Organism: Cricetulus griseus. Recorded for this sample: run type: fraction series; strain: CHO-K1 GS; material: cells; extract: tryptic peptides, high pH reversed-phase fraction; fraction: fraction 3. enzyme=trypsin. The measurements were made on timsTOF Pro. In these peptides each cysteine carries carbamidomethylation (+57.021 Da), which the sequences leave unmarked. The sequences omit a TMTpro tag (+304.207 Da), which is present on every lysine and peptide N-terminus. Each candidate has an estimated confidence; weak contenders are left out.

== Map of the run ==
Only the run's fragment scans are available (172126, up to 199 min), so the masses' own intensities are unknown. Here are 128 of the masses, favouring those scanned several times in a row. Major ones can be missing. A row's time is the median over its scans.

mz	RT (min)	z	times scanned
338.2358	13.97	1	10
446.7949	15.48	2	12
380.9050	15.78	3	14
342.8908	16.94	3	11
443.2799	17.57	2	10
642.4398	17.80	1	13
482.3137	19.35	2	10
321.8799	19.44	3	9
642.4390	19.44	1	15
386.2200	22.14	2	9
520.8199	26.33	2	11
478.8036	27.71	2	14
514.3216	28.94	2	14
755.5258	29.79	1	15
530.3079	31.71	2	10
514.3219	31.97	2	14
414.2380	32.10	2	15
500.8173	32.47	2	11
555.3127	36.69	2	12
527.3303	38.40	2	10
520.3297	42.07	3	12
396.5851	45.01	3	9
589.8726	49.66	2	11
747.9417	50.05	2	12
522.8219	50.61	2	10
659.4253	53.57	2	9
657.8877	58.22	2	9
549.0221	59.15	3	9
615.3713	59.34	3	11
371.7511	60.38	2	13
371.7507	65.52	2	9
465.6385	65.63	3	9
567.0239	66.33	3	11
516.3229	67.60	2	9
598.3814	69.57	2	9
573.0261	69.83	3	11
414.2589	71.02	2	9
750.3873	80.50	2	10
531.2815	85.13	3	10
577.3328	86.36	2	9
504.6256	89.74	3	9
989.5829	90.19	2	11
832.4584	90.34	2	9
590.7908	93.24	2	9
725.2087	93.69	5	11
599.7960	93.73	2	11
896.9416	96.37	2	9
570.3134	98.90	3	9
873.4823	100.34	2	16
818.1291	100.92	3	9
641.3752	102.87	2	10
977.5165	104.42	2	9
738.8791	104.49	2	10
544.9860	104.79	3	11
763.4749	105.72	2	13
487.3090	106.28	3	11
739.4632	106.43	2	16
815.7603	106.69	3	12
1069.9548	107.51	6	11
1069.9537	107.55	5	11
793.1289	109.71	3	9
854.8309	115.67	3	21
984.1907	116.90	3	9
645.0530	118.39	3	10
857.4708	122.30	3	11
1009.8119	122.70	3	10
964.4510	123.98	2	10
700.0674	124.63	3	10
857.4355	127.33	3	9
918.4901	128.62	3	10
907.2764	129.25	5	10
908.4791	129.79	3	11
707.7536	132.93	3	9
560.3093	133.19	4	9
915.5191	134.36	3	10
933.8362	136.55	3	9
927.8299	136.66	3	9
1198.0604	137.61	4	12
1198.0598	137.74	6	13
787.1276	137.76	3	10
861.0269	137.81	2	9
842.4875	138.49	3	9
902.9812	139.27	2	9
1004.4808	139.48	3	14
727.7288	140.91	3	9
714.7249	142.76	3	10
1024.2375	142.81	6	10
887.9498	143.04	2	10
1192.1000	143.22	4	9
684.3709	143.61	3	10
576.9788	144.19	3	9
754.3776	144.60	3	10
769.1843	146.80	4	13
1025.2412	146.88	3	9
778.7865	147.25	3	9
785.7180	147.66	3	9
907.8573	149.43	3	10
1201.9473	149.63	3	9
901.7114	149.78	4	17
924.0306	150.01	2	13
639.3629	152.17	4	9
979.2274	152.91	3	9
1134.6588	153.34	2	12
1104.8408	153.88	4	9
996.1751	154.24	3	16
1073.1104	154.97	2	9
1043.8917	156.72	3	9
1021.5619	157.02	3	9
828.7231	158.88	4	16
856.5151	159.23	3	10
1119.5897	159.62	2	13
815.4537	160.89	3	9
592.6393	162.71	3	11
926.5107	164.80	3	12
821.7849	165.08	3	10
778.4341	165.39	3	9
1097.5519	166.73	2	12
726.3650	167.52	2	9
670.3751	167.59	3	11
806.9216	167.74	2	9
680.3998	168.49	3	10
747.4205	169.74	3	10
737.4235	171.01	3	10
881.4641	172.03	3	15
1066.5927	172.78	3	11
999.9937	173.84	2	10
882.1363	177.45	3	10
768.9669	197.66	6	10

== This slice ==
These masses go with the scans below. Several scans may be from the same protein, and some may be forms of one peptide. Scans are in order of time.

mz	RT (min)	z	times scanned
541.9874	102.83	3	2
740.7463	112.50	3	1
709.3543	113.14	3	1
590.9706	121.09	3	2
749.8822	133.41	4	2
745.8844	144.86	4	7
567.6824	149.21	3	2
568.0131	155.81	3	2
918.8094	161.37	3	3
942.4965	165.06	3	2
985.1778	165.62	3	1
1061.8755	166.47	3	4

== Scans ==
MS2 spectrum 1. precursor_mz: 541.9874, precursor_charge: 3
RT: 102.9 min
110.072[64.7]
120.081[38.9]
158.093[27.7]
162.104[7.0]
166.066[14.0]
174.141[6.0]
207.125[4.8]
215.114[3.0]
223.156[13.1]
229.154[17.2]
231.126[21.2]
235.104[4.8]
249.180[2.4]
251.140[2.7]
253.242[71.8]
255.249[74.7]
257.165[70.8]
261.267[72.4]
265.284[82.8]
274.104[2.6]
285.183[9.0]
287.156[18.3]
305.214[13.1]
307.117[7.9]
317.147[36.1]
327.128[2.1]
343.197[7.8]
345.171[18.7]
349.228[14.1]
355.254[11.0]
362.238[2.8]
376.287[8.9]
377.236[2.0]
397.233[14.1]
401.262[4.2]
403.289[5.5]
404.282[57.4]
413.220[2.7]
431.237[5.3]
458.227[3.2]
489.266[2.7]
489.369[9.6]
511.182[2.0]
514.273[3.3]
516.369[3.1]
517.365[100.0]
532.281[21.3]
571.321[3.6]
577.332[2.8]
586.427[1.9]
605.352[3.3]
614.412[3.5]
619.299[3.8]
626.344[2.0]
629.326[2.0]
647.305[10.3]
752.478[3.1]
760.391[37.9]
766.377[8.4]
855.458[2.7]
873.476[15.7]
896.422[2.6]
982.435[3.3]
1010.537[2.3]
Peptide call: VLPHILDTGAAGR
Probability: 99%
Other possibilities: nothing close
Interpreted peaks:
| m/z | ion |
|---|---|
| 110.072 | Imm-H |
| 158.093 | y1-17 |
| 215.114 | y2-17 |
| 274.104 | internal DTG |
| 305.214 | tag ion |
| 376.287 | a1 |
| 404.282 | b1 |
| 431.237 | y5 |
| 489.369 | a2 |
| 514.273 | y6-18 |
| 517.365 | b2 |
| 532.281 | y6 |
| 586.427 | a3 |
| 614.412 | b3 |
| 647.305 | y7 |
| 760.391 | y8 |
| 855.458 | y9-18 |
| 873.476 | y9 |
| 1010.537 | y10 |

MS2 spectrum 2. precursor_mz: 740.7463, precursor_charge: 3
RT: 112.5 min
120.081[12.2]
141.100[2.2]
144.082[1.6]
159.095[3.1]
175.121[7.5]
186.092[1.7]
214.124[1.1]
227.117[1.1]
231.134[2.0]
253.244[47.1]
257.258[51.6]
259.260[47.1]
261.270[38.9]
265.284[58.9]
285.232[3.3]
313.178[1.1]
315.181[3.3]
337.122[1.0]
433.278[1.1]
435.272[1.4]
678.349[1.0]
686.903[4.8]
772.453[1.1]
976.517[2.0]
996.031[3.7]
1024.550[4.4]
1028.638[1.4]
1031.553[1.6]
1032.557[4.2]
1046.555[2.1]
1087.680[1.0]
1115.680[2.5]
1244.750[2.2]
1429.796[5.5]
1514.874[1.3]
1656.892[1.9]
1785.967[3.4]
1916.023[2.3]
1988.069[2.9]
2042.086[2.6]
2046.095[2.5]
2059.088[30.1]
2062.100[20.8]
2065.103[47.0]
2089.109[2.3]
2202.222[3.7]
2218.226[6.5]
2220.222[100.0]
Peptide call: KGSFSEQGINEFLR
Probability: 90%
Other possibilities: nothing close
Interpreted peaks:
| m/z | ion |
|---|---|
| 120.081 | Imm-F |
| 175.121 | y1 |
| 435.272 | y3 |
| 678.349 | y5 |
| 686.903 | b7(2+) |
| 976.517 | y8 |
| 1028.638 | b4 |
| 1087.680 | a5 |
| 1115.680 | b5 |
| 1429.796 | b8 |
| 1656.892 | b10 |
| 1785.967 | b11 |
| 1916.023 | b12-17 |
| 2046.095 | b13 |
| 2220.222 | precursor |

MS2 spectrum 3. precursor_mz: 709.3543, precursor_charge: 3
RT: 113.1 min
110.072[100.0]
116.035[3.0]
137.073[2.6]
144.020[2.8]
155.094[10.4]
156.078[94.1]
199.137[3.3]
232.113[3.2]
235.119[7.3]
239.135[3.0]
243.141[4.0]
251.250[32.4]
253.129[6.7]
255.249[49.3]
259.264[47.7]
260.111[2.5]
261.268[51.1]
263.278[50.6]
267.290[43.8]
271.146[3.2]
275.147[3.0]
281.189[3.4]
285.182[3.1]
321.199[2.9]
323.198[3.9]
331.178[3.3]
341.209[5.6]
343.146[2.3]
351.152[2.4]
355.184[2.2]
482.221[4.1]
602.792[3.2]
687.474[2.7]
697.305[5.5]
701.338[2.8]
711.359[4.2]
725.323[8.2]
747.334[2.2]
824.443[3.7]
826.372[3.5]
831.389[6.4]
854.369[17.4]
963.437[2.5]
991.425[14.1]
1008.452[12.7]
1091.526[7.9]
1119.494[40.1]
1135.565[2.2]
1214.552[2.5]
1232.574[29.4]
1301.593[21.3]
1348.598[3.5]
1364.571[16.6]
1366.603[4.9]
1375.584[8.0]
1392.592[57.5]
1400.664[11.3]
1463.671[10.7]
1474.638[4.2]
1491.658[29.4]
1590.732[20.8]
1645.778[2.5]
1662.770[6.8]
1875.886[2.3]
Peptide call: MCEEHQLCVVAVLPH
Probability: 99%
Other possibilities: nothing close
Interpreted peaks:
| m/z | ion |
|---|---|
| 110.072 | Imm-H |
| 156.078 | y1 |
| 235.119 | y2-18 |
| 253.129 | y2 |
| 725.323 | b3 |
| 826.372 | a4 |
| 831.389 | b11(2+) |
| 854.369 | b4 |
| 963.437 | a5 |
| 991.425 | b5 |
| 1119.494 | b6 |
| 1214.552 | b7-18 |
| 1232.574 | b7 |
| 1375.584 | b8-17 |
| 1392.592 | b8 |
| 1463.671 | a9 |
| 1474.638 | b9-17 |
| 1491.658 | b9 |
| 1590.732 | b10 |

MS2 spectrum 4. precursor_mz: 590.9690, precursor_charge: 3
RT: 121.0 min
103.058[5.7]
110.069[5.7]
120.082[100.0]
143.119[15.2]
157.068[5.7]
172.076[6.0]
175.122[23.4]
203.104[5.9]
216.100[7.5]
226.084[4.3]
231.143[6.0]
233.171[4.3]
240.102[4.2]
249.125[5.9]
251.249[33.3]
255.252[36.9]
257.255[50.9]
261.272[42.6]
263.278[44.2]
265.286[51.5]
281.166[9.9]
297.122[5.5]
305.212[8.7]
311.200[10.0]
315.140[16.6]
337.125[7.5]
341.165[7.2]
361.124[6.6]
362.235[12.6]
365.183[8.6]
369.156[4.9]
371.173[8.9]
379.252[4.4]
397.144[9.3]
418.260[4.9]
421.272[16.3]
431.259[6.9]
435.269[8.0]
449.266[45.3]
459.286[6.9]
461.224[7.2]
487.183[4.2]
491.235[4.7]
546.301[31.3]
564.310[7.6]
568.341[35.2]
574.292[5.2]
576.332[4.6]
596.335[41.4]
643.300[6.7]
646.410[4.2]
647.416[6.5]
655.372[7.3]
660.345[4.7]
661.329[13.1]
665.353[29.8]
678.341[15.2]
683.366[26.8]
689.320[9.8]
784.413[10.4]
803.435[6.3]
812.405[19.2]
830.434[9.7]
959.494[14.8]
Peptide call: GSFSEQGIN(-17.03)EFLR
Probability: 40%
Other possibilities: GSFSEQ(-17.03)GINEFLR (prob. 30%); other (prob. 30%)
Same sequence; the site is what is uncertain.
Interpreted peaks, taking the likeliest candidate:
| m/z | ion |
|---|---|
| 120.082 | Imm-F |
| 305.212 | tag ion |
| 362.235 | b1 |
| 421.272 | a2 |
| 431.259 | b2-18 |
| 435.269 | y3 |
| 449.266 | b2 |
| 546.301 | y4-18 |
| 564.310 | y4 |
| 568.341 | a3 |
| 596.335 | b3 |
| 655.372 | a4 |
| 661.329 | y5 |
| 665.353 | b4-18 |
| 683.366 | b4 |
| 784.413 | a5 |
| 812.405 | b5 |
| 959.494 | y8 |

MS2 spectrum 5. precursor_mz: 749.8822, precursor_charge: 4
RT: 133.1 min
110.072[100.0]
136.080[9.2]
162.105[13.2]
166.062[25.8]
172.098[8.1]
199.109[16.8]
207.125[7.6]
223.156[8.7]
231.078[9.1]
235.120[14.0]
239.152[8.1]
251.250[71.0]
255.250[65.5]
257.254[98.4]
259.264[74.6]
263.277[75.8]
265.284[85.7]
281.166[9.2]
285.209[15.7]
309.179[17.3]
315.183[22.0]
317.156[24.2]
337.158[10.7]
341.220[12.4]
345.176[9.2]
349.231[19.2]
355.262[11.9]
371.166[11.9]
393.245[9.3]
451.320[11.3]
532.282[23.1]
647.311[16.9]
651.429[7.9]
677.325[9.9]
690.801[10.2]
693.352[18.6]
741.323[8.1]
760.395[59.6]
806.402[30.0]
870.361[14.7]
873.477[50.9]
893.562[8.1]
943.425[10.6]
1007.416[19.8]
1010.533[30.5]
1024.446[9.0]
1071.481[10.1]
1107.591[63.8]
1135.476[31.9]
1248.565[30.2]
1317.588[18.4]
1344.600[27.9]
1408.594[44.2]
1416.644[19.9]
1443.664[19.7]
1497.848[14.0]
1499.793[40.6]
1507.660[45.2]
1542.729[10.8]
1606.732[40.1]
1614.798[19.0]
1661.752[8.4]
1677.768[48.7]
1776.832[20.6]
Against scan 1, the neutral mass is about 1372.56 Da heavier. The peaks in common include that scan's y6, y7, y8, y9 and y10. Moved by the same mass: scan 1's b1 to 1776.832 (b12 here).
Peptide call: M(+15.99)CEEHQLCVVAVLPHILDTGAAGR
Probability: 99%
Other possibilities: nothing close
Interpreted peaks:
| m/z | ion |
|---|---|
| 110.072 | Imm-H |
| 532.282 | y6 |
| 647.311 | y7 |
| 677.325 | b3-64 |
| 741.323 | b3 |
| 760.395 | y8 |
| 870.361 | b4 |
| 873.477 | y9 |
| 943.425 | b5-64 |
| 1007.416 | b5 |
| 1010.533 | y10 |
| 1071.481 | b6-64 |
| 1107.591 | y11 |
| 1135.476 | b6 |
| 1248.565 | b7 |
| 1344.600 | b8-64 |
| 1408.594 | b8 |
| 1443.664 | b9-64 |
| 1507.660 | b9 |
| 1542.729 | b10-64 |
| 1606.732 | b10 |
| 1677.768 | b11 |
| 1776.832 | b12 |

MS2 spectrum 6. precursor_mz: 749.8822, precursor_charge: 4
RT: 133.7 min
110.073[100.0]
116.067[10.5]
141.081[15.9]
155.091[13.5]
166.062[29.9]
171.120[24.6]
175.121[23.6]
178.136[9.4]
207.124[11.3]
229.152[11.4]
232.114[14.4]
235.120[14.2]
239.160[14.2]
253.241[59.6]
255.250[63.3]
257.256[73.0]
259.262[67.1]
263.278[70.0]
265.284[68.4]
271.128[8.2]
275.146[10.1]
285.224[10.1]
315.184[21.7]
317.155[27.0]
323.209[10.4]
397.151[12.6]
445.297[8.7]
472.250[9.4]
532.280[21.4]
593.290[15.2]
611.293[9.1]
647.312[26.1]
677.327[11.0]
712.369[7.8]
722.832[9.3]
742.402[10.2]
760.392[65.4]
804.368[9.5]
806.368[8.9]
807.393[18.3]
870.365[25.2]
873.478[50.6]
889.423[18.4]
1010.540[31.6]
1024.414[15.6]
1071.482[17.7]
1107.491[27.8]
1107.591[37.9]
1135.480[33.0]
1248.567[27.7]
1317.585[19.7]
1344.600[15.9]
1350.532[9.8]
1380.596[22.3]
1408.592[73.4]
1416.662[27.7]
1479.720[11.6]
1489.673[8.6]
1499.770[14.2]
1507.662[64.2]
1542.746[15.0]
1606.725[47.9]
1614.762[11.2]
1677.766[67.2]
Same precursor as scan 5. The peaks in common include that scan's b10, b11, y6, y7, y8, y9, y10 and y11.
Peptide call: M(+15.99)CEEHQLCVVAVLPHILDTGAAGR
Probability: 99%
Other possibilities: nothing close
Interpreted peaks:
| m/z | ion |
|---|---|
| 110.073 | Imm-H |
| 175.121 | y1 |
| 207.124 | internal PH-28 |
| 235.120 | internal PH |
| 532.280 | y6 |
| 647.312 | y7 |
| 677.327 | b3-64 |
| 760.392 | y8 |
| 806.368 | b4-64 |
| 870.365 | b4 |
| 873.478 | y9 |
| 1010.540 | y10 |
| 1071.482 | b6-64 |
| 1107.491 | a6 |
| 1107.591 | y11 |
| 1135.480 | b6 |
| 1248.567 | b7 |
| 1344.600 | b8-64 |
| 1380.596 | a8 |
| 1408.592 | b8 |
| 1507.662 | b9 |
| 1606.725 | b10 |
| 1677.766 | b11 |

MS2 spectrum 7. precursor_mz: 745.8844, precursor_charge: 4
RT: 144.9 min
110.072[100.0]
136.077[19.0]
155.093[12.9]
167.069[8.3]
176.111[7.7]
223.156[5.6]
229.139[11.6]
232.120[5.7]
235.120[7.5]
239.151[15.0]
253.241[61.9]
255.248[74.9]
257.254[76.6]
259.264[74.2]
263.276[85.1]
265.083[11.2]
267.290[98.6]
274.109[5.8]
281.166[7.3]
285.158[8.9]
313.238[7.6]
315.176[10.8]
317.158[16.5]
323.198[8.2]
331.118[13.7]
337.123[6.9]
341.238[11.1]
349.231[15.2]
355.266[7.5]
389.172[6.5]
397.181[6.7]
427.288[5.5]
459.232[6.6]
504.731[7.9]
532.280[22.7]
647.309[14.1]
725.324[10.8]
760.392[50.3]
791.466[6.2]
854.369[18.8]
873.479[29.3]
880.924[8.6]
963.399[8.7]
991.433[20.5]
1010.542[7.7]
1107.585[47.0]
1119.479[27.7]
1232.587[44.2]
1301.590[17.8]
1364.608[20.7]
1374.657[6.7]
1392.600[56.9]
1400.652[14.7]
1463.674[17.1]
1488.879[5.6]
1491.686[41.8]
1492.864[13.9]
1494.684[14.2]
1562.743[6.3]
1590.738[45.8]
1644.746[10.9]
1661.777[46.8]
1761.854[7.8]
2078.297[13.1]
Compared with scan 5, the neutral mass is about 15.99 Da lighter. The peaks in common include that scan's y6, y7, y8, y9, y10 and y11. Shifted by that mass: that scan's b3 to 725.324, b4 to 854.369, b5 to 991.433, b6 to 1119.479, b7 to 1232.587.
Peptide call: MCEEHQLCVVAVLPHILDTGAAGR
Probability: 99%
Other possibilities: nothing close
Interpreted peaks:
| m/z | ion |
|---|---|
| 110.072 | Imm-H |
| 235.120 | internal PH |
| 532.280 | y6 |
| 647.309 | y7 |
| 725.324 | b3 |
| 760.392 | y8 |
| 854.369 | b4 |
| 873.479 | y9 |
| 880.924 | b12(2+) |
| 991.433 | b5 |
| 1010.542 | y10 |
| 1107.585 | y11 |
| 1119.479 | b6 |
| 1232.587 | b7 |
| 1364.608 | a8 |
| 1392.600 | b8 |
| 1463.674 | a9 |
| 1491.686 | b9 |
| 1562.743 | a10 |
| 1590.738 | b10 |
| 1644.746 | b11-17 |
| 1661.777 | b11 |

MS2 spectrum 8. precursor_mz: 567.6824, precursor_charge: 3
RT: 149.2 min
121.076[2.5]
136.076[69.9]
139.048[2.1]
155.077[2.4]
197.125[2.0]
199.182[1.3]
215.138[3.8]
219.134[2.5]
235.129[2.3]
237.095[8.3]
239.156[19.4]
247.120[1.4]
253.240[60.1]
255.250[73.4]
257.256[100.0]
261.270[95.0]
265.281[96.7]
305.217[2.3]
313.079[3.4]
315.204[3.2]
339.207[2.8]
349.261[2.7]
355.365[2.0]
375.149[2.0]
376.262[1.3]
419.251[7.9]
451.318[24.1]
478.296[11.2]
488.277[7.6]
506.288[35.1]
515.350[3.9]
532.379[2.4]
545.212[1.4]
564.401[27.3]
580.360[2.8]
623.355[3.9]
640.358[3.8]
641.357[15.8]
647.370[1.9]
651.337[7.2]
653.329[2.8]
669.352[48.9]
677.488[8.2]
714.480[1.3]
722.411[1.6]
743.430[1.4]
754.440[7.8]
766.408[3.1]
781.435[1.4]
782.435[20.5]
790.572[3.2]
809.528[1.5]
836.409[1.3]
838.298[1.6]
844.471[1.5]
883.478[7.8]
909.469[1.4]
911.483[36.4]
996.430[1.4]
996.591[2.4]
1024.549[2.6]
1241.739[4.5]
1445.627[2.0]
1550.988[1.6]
Peptide call: NSYLEILLK
Probability: 99%
Other possibilities: nothing close
Interpreted peaks:
| m/z | ion |
|---|---|
| 136.076 | Imm-Y |
| 419.251 | b1 |
| 451.318 | y1 |
| 478.296 | a2 |
| 488.277 | b2-18 |
| 506.288 | b2 |
| 564.401 | y2 |
| 641.357 | a3 |
| 651.337 | b3-18 |
| 669.352 | b3 |
| 677.488 | y3 |
| 754.440 | a4 |
| 782.435 | b4 |
| 790.572 | y4 |
| 883.478 | a5 |
| 911.483 | b5 |
| 1024.549 | b6 |

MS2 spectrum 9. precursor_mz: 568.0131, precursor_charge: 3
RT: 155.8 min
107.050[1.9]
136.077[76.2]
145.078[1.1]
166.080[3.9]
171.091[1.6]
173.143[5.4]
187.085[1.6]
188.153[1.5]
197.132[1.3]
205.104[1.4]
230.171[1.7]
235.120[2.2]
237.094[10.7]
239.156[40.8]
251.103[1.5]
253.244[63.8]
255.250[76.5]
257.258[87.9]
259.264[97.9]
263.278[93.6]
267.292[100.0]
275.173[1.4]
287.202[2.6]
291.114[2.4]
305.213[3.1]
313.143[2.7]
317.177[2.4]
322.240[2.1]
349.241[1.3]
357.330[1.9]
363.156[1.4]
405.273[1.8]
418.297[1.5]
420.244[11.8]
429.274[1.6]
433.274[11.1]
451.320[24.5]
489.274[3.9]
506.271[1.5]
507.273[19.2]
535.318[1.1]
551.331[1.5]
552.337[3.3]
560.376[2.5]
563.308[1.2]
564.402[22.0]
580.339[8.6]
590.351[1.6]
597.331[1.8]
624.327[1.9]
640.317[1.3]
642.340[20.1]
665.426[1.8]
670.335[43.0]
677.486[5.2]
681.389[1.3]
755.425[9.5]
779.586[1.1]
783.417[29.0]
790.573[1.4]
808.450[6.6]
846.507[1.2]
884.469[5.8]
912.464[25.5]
Compared with scan 8, the neutral mass is about 0.99 Da heavier. Recurring here: scan 8's y1, y2, y3 and y4. Moved by the same mass: scan 8's b1 to 420.244, b2 to 507.273, b3 to 670.335, b4 to 783.417, b5 to 912.464.
Peptide call: N(+0.98)SYLEILLK
Probability: 99%
Other possibilities: nothing close
Interpreted peaks:
| m/z | ion |
|---|---|
| 136.077 | Imm-Y |
| 305.213 | tag ion |
| 420.244 | b1 |
| 451.320 | y1 |
| 507.273 | b2 |
| 564.402 | y2 |
| 642.340 | a3 |
| 670.335 | b3 |
| 677.486 | y3 |
| 755.425 | a4 |
| 783.417 | b4 |
| 790.573 | y4 |
| 884.469 | a5 |
| 912.464 | b5 |

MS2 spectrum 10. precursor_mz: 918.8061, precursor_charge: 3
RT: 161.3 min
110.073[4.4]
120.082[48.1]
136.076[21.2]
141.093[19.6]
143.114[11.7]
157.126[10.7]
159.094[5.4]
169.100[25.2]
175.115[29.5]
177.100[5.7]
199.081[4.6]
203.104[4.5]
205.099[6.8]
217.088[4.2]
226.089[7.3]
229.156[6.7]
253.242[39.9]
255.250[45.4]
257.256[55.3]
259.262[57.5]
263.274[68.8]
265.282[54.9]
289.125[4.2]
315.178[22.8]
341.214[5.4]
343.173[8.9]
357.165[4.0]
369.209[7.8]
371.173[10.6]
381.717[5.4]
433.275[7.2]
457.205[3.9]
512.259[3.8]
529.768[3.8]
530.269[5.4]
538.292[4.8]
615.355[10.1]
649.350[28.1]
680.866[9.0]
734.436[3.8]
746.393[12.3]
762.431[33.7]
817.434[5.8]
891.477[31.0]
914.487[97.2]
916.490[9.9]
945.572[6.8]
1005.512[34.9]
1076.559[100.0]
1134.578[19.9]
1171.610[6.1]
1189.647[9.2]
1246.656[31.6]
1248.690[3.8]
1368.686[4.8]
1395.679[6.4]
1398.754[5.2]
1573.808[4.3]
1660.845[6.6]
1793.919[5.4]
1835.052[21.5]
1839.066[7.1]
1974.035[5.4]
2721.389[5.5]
Peptide call: QSELENALGIGGFGYPAMAAINAR
Probability: 99%
Other possibilities: nothing close
Interpreted peaks:
| m/z | ion |
|---|---|
| 120.082 | Imm-F |
| 136.076 | Imm-Y |
| 205.099 | internal GF |
| 343.173 | y3-17 |
| 371.173 | internal PAMA |
| 433.275 | b1 |
| 615.355 | y6 |
| 649.350 | b3 |
| 734.436 | a4 |
| 746.393 | y7 |
| 762.431 | b4 |
| 817.434 | y8 |
| 891.477 | b5 |
| 914.487 | y9 |
| 1005.512 | b6 |
| 1076.559 | b7 |
| 1134.578 | y11 |
| 1171.610 | b8-18 |
| 1189.647 | b8 |
| 1246.656 | b9 |
| 1395.679 | y14 |
| 1398.754 | b11-18 |
| 1660.845 | b14-17 |

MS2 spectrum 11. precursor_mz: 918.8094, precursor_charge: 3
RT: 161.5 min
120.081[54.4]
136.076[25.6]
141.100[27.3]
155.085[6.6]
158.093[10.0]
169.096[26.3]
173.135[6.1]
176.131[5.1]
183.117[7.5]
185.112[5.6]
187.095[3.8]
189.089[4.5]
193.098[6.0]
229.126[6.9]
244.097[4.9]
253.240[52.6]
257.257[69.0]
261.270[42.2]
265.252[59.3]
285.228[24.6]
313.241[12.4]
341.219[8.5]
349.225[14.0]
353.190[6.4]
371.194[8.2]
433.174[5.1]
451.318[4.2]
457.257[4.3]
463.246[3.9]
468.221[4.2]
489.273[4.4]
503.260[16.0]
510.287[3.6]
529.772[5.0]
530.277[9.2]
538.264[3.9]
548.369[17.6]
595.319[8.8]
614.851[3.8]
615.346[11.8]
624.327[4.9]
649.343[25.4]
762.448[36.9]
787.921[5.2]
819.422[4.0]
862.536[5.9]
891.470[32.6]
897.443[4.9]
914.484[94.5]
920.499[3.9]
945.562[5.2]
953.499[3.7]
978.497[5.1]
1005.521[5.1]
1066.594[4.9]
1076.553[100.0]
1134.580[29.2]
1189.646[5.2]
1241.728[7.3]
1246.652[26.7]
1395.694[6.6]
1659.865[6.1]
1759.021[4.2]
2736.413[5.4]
Same precursor as scan 10 and at about the same time. The peaks in common include scan 10's b6, b7, b8, b9, y6, y9, y11 and y14.
Peptide call: QSELENALGIGGFGYPAMAAINAR
Probability: 90%
Other possibilities: nothing close
Interpreted peaks:
| m/z | ion |
|---|---|
| 120.081 | Imm-F |
| 136.076 | Imm-Y |
| 158.093 | y1-17 |
| 169.096 | internal PA |
| 229.126 | y2-17 |
| 341.219 | internal LGIG |
| 615.346 | y6 |
| 649.343 | b3 |
| 891.470 | b5 |
| 914.484 | y9 |
| 1005.521 | b6 |
| 1076.553 | b7 |
| 1134.580 | y11 |
| 1189.646 | b8 |
| 1246.652 | b9 |
| 1395.694 | y14 |
| 1659.865 | b14-18 |

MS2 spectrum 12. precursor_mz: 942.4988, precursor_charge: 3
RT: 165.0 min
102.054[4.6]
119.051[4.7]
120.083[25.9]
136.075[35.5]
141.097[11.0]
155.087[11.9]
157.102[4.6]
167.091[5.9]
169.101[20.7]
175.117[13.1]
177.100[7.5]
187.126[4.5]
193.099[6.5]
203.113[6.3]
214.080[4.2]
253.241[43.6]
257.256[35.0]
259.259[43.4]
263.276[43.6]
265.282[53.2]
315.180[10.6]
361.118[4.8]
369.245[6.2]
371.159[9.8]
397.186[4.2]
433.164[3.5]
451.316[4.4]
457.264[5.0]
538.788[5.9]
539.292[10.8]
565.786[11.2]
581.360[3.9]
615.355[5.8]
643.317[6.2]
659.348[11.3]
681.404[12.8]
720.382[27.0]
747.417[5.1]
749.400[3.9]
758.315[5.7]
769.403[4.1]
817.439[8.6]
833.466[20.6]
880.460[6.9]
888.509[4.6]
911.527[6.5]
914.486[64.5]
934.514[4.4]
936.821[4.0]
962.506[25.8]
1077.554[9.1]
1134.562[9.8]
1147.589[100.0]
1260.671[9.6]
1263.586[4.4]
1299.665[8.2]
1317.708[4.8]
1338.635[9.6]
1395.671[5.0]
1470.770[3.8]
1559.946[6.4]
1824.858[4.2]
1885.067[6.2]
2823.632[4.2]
Compared with scan 11, the neutral mass is about 71.07 Da heavier. Shared peaks include scan 11's y6, y9, y11 and y14. Moved by the same mass: scan 11's b9 to 1317.708 (b10 here).
Peptide call: AQSELENALGIGGFGYPAMAAINAR
Probability: 90%
Other possibilities: nothing close
Interpreted peaks:
| m/z | ion |
|---|---|
| 102.054 | Imm-E |
| 120.083 | Imm-F |
| 136.075 | Imm-Y |
| 175.117 | y1 |
| 615.355 | y6 |
| 720.382 | b4 |
| 817.439 | y8 |
| 833.466 | b5 |
| 914.486 | y9 |
| 934.514 | a6 |
| 936.821 | precursor-17(3+) |
| 962.506 | b6 |
| 1077.554 | y10 |
| 1134.562 | y11 |
| 1147.589 | b8 |
| 1260.671 | b9 |
| 1299.665 | b10-18 |
| 1317.708 | b10 |
| 1395.671 | y14 |
| 1470.770 | b12-17 |

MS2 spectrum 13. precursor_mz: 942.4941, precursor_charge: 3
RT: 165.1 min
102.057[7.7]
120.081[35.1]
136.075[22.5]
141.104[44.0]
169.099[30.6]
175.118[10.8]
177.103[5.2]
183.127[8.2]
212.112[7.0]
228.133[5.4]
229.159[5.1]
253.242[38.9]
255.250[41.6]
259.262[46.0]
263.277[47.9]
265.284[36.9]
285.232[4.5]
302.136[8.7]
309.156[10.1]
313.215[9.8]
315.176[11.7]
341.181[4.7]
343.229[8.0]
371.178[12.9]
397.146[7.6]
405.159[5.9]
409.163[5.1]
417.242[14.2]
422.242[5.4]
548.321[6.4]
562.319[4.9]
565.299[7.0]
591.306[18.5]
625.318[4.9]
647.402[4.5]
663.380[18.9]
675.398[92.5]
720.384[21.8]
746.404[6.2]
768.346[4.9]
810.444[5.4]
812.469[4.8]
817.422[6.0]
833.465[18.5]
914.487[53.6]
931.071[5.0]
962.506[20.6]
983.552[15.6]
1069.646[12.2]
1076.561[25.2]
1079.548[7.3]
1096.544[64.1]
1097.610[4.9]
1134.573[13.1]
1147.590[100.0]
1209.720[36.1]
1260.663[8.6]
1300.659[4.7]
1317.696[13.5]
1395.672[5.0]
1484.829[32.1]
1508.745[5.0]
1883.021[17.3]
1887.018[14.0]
The same precursor as scan 12 and at about the same time. Recurring here: scan 12's b8, b9, b10, y1, y8, y9, y11 and y14.
Peptide call: AQSELENALGIGGFGYPAMAAINAR
Probability: 99%
Other possibilities: nothing close
Interpreted peaks:
| m/z | ion |
|---|---|
| 120.081 | Imm-F |
| 136.075 | Imm-Y |
| 175.118 | y1 |
| 228.133 | internal GIG |
| 720.384 | b4 |
| 746.404 | y7 |
| 817.422 | y8 |
| 833.465 | b5 |
| 914.487 | y9 |
| 962.506 | b6 |
| 1076.561 | b7 |
| 1134.573 | y11 |
| 1147.590 | b8 |
| 1260.663 | b9 |
| 1300.659 | b10-17 |
| 1317.696 | b10 |
| 1395.672 | y14 |
| 1508.745 | y15 |

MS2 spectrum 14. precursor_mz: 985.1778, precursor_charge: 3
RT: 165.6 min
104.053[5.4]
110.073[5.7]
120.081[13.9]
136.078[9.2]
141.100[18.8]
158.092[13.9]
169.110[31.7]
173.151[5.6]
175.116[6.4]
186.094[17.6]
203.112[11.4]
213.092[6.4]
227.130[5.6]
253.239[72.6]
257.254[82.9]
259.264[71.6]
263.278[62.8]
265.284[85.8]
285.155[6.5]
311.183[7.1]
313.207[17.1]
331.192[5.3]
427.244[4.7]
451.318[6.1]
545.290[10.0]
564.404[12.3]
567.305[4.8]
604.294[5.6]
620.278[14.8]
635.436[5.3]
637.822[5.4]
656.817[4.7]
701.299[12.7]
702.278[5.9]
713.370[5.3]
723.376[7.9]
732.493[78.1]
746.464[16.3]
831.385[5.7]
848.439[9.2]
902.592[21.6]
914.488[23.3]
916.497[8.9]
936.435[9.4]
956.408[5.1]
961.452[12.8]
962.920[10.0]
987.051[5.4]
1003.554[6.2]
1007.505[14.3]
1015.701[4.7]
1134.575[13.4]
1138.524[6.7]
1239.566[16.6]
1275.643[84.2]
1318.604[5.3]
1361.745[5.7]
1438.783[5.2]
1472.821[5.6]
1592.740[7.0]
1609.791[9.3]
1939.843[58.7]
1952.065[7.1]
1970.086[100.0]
Against scan 12, this peptide measures about 128.04 Da heavier. Recurring here: scan 12's y1, y9 and y11. Moved by the same mass: that scan's b8 to 1275.643 (b10 here).
Peptide call: AGAQSELENALGIGGFGYPAMAAINAR
Probability: 60%
Other possibilities: other (prob. 40%)
Interpreted peaks:
| m/z | ion |
|---|---|
| 104.053 | Imm-M |
| 120.081 | Imm-F |
| 136.078 | Imm-Y |
| 158.092 | y1-17 |
| 175.116 | y1 |
| 848.439 | b6 |
| 914.488 | y9 |
| 1134.575 | y11 |
| 1275.643 | b10 |

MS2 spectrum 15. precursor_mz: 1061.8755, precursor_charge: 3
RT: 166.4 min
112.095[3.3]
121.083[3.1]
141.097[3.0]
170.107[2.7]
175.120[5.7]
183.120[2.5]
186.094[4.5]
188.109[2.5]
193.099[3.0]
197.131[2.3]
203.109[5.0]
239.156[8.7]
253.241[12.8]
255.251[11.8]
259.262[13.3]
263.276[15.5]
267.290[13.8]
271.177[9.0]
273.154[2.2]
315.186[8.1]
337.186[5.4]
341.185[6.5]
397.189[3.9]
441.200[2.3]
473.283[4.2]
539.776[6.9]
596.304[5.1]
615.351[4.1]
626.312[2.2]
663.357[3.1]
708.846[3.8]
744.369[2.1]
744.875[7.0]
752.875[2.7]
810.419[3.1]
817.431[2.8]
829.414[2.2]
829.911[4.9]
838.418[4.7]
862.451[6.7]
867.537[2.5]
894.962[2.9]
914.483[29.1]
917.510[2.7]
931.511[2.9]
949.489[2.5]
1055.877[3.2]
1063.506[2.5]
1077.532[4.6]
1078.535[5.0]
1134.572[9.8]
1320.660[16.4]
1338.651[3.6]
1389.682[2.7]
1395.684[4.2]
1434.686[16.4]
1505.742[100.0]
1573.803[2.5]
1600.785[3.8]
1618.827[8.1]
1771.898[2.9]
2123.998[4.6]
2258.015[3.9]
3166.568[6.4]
Relative to scan 12, the neutral mass is about 358.13 Da heavier. Shared peaks include scan 12's y1, y6, y8, y9, y10, y11 and y14. Moved by the same mass: that scan's b4 to 1078.535 (b8 here), b6 to 1320.660 (b10 here), b8 to 1505.742 (b12 here), b9 to 1618.827 (b13 here).
Peptide call: TEAGAQSELENALGIGGFGYPAMAAINAR
Probability: 99%
Other possibilities: nothing close
Interpreted peaks:
| m/z | ion |
|---|---|
| 175.120 | y1 |
| 473.283 | y4 |
| 615.351 | y6 |
| 663.357 | b4 |
| 817.431 | y8 |
| 862.451 | b6 |
| 914.483 | y9 |
| 949.489 | b7 |
| 1055.877 | precursor-18(3+) |
| 1077.532 | y10 |
| 1078.535 | b8 |
| 1134.572 | y11 |
| 1320.660 | b10 |
| 1338.651 | y13 |
| 1389.682 | y28(2+) |
| 1395.684 | y14 |
| 1434.686 | b11 |
| 1505.742 | b12 |
| 1600.785 | b13-18 |
| 1618.827 | b13 |
| 1771.898 | b15-17 |

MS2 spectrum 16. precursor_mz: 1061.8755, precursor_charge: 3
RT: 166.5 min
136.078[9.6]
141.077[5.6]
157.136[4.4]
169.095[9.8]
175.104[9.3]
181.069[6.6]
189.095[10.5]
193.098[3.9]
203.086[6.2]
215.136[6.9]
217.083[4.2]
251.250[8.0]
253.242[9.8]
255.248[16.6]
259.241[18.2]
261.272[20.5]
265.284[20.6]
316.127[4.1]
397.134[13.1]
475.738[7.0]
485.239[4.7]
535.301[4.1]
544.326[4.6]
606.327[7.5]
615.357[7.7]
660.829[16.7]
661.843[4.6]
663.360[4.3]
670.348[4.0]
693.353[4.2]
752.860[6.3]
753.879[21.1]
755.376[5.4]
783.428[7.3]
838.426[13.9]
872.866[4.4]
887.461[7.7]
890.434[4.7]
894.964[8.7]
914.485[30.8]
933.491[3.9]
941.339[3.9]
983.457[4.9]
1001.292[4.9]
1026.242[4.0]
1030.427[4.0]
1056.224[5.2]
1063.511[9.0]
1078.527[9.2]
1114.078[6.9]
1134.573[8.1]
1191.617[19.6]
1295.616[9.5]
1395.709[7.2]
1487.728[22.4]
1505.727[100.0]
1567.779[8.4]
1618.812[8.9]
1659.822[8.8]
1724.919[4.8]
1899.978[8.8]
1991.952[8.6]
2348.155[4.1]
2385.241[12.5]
Same precursor as scan 15 and at about the same time. Shared peaks include scan 15's b4, b8, b12, b13, y6, y9, y11 and y14.
Peptide call: TEAGAQSELENALGIGGFGYPAMAAINAR
Probability: 90%
Other possibilities: nothing close
Interpreted peaks:
| m/z | ion |
|---|---|
| 136.078 | Imm-Y |
| 535.301 | b2 |
| 544.326 | y5 |
| 615.357 | y6 |
| 663.360 | b4 |
| 914.485 | y9 |
| 1078.527 | b8 |
| 1134.573 | y11 |
| 1191.617 | b9 |
| 1395.709 | y14 |
| 1487.728 | b12-18 |
| 1505.727 | b12 |
| 1618.812 | b13 |

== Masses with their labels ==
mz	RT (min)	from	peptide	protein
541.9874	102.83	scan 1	VLPHILDTGAAGR	Pdia6
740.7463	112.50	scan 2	KGSFSEQGINEFLR	Pdia6
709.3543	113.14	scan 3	MCEEHQLCVVAVLPH	Pdia6
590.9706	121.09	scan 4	GSFSEQGIN(-17.03)EFLR (only a guess)	Pdia6, if the peptide is right
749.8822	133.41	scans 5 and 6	M(+15.99)CEEHQLCVVAVLPHILDTGAAGR	Pdia6
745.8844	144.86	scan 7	MCEEHQLCVVAVLPHILDTGAAGR	Pdia6
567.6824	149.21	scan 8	NSYLEILLK	Pdia6
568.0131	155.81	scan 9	N(+0.98)SYLEILLK	Pdia6
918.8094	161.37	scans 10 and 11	QSELENALGIGGFGYPAMAAINAR	Pdia6
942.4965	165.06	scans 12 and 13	AQSELENALGIGGFGYPAMAAINAR	Pdia6
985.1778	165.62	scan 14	AGAQSELENALGIGGFGYPAMAAINAR (uncertain)	Pdia6, if the peptide is right
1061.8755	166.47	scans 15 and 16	TEAGAQSELENALGIGGFGYPAMAAINAR	Pdia6

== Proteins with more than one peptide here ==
- Scans 1, 2, 3, 5, 6, 7, 8, 9, 10, 11, 12, 13, 15 and 16: 8 peptides of Protein disulfide-isomerase A6 (Pdia6, A0A8C2MCQ6). These scans cover residues 295-327, 342-370 and 378-391 of its 445 residues. Scans 4 and 14 may belong here too.